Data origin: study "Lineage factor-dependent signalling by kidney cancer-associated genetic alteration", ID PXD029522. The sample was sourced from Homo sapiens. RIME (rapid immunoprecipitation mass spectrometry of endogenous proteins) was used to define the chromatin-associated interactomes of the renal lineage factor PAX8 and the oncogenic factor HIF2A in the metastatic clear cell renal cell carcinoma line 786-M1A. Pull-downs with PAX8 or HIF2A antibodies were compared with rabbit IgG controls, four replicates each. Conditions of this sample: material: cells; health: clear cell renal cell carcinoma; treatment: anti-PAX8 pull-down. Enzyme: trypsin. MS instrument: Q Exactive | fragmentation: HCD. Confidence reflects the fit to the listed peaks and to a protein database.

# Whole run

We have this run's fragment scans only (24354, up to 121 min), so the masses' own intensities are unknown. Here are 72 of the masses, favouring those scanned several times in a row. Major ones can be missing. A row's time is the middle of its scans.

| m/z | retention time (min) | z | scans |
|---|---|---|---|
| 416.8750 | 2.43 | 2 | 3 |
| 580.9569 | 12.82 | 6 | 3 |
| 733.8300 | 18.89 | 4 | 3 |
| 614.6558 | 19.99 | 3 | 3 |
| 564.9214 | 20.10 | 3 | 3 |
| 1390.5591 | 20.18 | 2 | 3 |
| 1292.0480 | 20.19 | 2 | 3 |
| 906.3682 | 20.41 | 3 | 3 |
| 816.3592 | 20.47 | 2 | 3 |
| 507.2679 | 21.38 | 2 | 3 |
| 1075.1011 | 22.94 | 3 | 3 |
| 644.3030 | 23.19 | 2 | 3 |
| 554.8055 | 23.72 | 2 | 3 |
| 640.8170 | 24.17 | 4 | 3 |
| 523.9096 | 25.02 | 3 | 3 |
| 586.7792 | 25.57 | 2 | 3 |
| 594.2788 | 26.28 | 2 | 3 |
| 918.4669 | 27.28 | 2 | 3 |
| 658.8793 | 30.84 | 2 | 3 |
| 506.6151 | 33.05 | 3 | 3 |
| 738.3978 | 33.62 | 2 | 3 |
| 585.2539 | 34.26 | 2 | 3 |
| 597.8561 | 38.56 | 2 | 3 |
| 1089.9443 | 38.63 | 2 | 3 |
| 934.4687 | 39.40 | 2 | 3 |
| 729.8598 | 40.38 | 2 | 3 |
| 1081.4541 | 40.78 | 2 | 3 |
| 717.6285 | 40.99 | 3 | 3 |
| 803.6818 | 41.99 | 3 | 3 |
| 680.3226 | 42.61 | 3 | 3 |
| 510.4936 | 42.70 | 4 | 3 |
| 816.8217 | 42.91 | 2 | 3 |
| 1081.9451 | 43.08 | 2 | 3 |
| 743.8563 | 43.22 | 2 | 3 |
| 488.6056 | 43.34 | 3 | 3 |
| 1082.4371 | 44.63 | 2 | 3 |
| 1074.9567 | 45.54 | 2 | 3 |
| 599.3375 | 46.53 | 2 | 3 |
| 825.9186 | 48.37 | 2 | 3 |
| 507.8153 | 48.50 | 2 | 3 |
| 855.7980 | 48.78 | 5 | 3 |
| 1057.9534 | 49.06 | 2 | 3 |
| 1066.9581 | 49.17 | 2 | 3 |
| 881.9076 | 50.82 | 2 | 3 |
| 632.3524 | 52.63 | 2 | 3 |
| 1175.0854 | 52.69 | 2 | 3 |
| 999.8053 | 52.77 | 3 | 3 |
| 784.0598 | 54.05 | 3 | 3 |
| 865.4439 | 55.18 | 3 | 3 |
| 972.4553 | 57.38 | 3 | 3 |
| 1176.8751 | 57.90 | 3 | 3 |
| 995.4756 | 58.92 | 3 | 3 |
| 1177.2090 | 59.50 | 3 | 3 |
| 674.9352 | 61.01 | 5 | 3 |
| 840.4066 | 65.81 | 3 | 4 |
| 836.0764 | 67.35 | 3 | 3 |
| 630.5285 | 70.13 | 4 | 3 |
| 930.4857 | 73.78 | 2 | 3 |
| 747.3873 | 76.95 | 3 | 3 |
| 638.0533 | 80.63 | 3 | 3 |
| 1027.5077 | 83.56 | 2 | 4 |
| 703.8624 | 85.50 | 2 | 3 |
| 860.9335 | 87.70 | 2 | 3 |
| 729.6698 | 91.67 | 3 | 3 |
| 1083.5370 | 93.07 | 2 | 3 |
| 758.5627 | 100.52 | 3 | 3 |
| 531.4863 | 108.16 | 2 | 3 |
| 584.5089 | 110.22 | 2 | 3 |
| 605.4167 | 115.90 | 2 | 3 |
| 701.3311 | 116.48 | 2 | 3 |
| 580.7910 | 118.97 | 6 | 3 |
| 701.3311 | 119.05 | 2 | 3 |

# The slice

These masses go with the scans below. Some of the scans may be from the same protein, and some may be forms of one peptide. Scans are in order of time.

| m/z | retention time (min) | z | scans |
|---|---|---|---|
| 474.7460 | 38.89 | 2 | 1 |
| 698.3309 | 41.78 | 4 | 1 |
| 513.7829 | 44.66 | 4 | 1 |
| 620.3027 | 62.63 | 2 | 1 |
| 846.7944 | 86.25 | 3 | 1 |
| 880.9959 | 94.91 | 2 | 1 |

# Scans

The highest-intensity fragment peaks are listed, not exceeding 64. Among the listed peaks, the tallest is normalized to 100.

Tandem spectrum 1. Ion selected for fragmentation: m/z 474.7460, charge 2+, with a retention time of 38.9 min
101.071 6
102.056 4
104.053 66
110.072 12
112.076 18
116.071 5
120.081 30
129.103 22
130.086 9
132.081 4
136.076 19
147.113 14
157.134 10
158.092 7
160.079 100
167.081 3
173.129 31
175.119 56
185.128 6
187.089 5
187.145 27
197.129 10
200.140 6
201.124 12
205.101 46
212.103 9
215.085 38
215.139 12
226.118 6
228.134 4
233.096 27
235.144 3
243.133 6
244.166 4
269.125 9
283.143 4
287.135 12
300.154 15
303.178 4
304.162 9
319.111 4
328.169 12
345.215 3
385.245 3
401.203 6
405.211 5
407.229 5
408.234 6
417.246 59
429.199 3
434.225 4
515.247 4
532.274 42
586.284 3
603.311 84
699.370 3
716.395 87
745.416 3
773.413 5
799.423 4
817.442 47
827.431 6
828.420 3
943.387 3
Assignment: MTLADIER [almost certain, 99%]
From: Electrogenic aspartate/glutamate antiporter SLC25A13, mitochondrial (SLC25A13, Q9UJS0)
Fragment matches: 102.056 [immonium E], 104.053 [immonium M], 157.134 [int LA-CO], 158.092 [y(1)-NH3], 175.119 [y(1)], 185.128 [int LA], 187.145 [int TL-CO], 197.129 [int TL-H2O], 205.101 [a(2)], 215.085 [b(2)-H2O], 215.139 [int TL], 233.096 [b(2)], 243.133 [int IE], 287.135 [y(2)-NH3], 300.154 [int LAD], 304.162 [y(2)], 328.169 [b(3)-H2O], 401.203 [int TLAD], 417.246 [y(3)], 429.199 [int ADIE], 515.247 [y(4)-NH3], 532.274 [y(4)], 586.284 [y(5)-NH3], 603.311 [y(5)], 699.370 [y(6)-NH3], 716.395 [y(6)], 817.442 [y(7)]

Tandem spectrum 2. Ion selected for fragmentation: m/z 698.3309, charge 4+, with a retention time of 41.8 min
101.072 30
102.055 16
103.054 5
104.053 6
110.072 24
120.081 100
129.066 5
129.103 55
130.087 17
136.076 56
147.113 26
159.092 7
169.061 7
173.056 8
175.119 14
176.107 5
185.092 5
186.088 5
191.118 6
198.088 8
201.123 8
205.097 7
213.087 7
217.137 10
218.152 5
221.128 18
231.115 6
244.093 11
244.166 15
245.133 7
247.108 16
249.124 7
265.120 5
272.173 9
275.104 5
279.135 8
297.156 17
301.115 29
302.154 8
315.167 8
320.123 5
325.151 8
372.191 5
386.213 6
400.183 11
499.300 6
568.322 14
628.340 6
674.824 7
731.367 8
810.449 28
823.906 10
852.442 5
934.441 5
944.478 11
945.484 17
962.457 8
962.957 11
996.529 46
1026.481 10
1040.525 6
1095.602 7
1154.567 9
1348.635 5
Assignment: EGGVFTFGAGGYGQLGHNSTSHEINPR at M+1 [highly likely, 85%]
From: Probable E3 ubiquitin-protein ligase HERC4 (HERC4, Q5GLZ8)
Fragment matches: 101.072 [immonium Q], 102.055 [a(1)], 110.072 [immonium H], 120.081 [immonium F], 136.076 [immonium Y], 169.061 [b(2)-H2O], 175.119 [y(1)], 186.088 [int GAG], 244.093 [b(3)], 272.173 [y(2)], 325.151 [b(4)-H2O], 386.213 [y(3)], 499.300 [y(4)], 628.340 [y(5)], 674.824 [y(12)++], 731.367 [y(13)++], 823.906 [y(15)++], 852.442 [y(7)], 962.457 [y(18)++], 962.957 [y(18)++ 13C], 1026.481 [y(20)++], 1040.525 [y(9)], 1154.567 [y(10)], 1348.635 [y(12)]

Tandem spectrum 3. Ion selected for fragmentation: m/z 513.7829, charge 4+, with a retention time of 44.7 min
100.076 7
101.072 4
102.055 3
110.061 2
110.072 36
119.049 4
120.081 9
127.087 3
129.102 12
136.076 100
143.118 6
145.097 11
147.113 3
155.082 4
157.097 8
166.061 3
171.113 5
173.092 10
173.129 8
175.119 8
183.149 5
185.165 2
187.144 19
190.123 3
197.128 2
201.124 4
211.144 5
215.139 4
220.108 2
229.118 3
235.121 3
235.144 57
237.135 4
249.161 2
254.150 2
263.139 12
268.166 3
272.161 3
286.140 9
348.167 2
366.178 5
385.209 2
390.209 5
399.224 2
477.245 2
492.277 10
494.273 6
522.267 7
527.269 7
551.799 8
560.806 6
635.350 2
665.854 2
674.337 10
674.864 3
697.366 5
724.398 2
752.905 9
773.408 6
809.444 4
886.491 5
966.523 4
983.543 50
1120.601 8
Assignment: YVATLGVEVHPLVFHTNR [almost certain, 99%]
From: GTP-binding nuclear protein Ran (RAN, P62826)
Fragment matches: 102.055 [immonium E], 110.072 [immonium H], 120.081 [immonium F], 129.102 [int GV-CO], 136.076 [immonium Y], 143.118 [int VA-CO], 145.097 [int AT-CO], 155.082 [int AT-H2O], 157.097 [int GV], 171.113 [int VA], 173.092 [int AT], 175.119 [y(1)], 183.149 [int PL-CO], 187.144 [int TL-CO], 197.128 [int TL-H2O], 201.124 [int VE-CO], 211.144 [int PL], 215.139 [int TL], 229.118 [int VE], 235.121 [int HP], 235.144 [a(2)], 237.135 [int VH], 254.150 [int VAT-H2O], 263.139 [b(2)], 272.161 [int VAT], 286.140 [int GVE], 348.167 [int EVH-H2O], 366.178 [int EVH], 385.209 [int GVEV], 390.209 [y(3)], 399.224 [int LGVE], 492.277 [y(8)++], 527.269 [y(4)], 551.799 [y(9)-H2O++], 560.806 [y(9)++], 665.854 [y(11)-H2O++], 674.337 [y(5)], 674.864 [y(11)++], 724.398 [y(12)++], 752.905 [y(13)++], 773.408 [y(6)], 809.444 [y(14)++], 886.491 [y(7)], 966.523 [y(8)-NH3], 983.543 [y(8)], 1120.601 [y(9)]

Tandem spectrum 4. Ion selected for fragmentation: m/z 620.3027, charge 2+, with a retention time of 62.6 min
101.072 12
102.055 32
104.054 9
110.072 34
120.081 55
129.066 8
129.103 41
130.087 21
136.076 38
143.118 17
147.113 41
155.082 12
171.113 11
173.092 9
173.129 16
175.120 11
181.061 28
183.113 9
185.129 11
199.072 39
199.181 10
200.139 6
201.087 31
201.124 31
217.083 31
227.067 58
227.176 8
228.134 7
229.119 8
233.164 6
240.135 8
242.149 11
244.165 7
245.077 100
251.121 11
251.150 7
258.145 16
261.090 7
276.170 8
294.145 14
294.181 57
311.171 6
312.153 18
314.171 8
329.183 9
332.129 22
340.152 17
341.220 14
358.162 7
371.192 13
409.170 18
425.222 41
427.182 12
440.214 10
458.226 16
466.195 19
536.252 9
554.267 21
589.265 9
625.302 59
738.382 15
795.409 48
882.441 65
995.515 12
Assignment: EDLSGIAEMFK [almost certain, 99%]
From: Proliferation marker protein Ki-67 (MKI67, P46013)
Fragment matches: 102.055 [a(1)], 104.054 [immonium M], 120.081 [immonium F], 129.103 [y(1)-H2O], 130.087 [y(1)-NH3], 143.118 [int GI-CO], 147.113 [y(1)], 171.113 [int GI], 173.092 [int AE-CO], 173.129 [int LS-CO], 183.113 [int LS-H2O], 185.129 [int IA], 201.087 [int AE], 201.124 [int LS], 217.083 [a(2)], 227.067 [b(2)-H2O], 229.119 [int DL], 240.135 [int LSG-H2O], 242.149 [int GIA], 245.077 [b(2)], 258.145 [int LSG], 261.090 [int EM], 276.170 [y(2)-H2O], 294.181 [y(2)], 314.171 [int IAE], 329.183 [int SGIA], 332.129 [int AEM], 340.152 [b(3)-H2O], 358.162 [b(3)], 371.192 [int GIAE], 425.222 [y(3)], 427.182 [b(4)-H2O], 536.252 [y(4)-H2O], 554.267 [y(4)], 625.302 [y(5)], 738.382 [y(6)], 795.409 [y(7)], 882.441 [y(8)], 995.515 [y(9)]

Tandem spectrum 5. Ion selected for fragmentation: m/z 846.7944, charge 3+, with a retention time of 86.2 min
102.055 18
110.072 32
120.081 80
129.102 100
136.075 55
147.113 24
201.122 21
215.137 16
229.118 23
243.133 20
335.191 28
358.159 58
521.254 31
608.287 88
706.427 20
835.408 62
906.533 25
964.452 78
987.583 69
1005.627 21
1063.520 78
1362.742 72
Assignment: LIIHQTLSVLEDIVENISGESTK [almost certain, 99%]
From: Exportin-6 (XPO6, Q96QU8)
Fragment matches: 102.055 [immonium E], 110.072 [immonium H], 129.102 [y(1)-H2O], 147.113 [y(1)], 201.122 [int LS], 215.137 [int TL], 229.118 [int DI], 243.133 [int LE], 335.191 [y(3)], 358.159 [int LED], 521.254 [y(5)], 608.287 [y(6)], 706.427 [b(6)], 835.408 [y(8)], 906.533 [b(8)], 964.452 [y(9)], 987.583 [b(9)-H2O], 1005.627 [b(9)], 1063.520 [y(10)], 1362.742 [b(12)]

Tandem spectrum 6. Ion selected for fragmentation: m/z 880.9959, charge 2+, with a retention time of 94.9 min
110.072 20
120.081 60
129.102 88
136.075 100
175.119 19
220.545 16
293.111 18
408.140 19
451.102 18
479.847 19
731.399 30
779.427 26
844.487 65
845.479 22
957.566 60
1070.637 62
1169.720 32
Assignment: YEDALVLLLTEVLNR [almost certain, 99%]
From: Exportin-6 (XPO6, Q96QU8)
Fragment matches: 136.075 [immonium Y], 175.119 [y(1)], 293.111 [b(2)], 408.140 [b(3)], 731.399 [y(6)], 844.487 [y(7)], 957.566 [y(8)], 1070.637 [y(9)], 1169.720 [y(10)]

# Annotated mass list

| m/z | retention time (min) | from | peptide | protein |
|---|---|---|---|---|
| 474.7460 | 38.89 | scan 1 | MTLADIER | SLC25A13 |
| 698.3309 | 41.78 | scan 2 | EGGVFTFGAGGYGQLGHNSTSHEINPR at M+1 | HERC4 |
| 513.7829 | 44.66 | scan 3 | YVATLGVEVHPLVFHTNR | RAN |
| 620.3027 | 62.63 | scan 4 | EDLSGIAEMFK | MKI67 |
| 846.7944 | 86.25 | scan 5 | LIIHQTLSVLEDIVENISGESTK | XPO6 |
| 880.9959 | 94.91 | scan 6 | YEDALVLLLTEVLNR | XPO6 |

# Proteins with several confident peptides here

- Scans 5 and 6: 2 peptides of Exportin-6 (XPO6, Q96QU8). These scans cover residues 446-460 and 783-805 of its 1125 residues.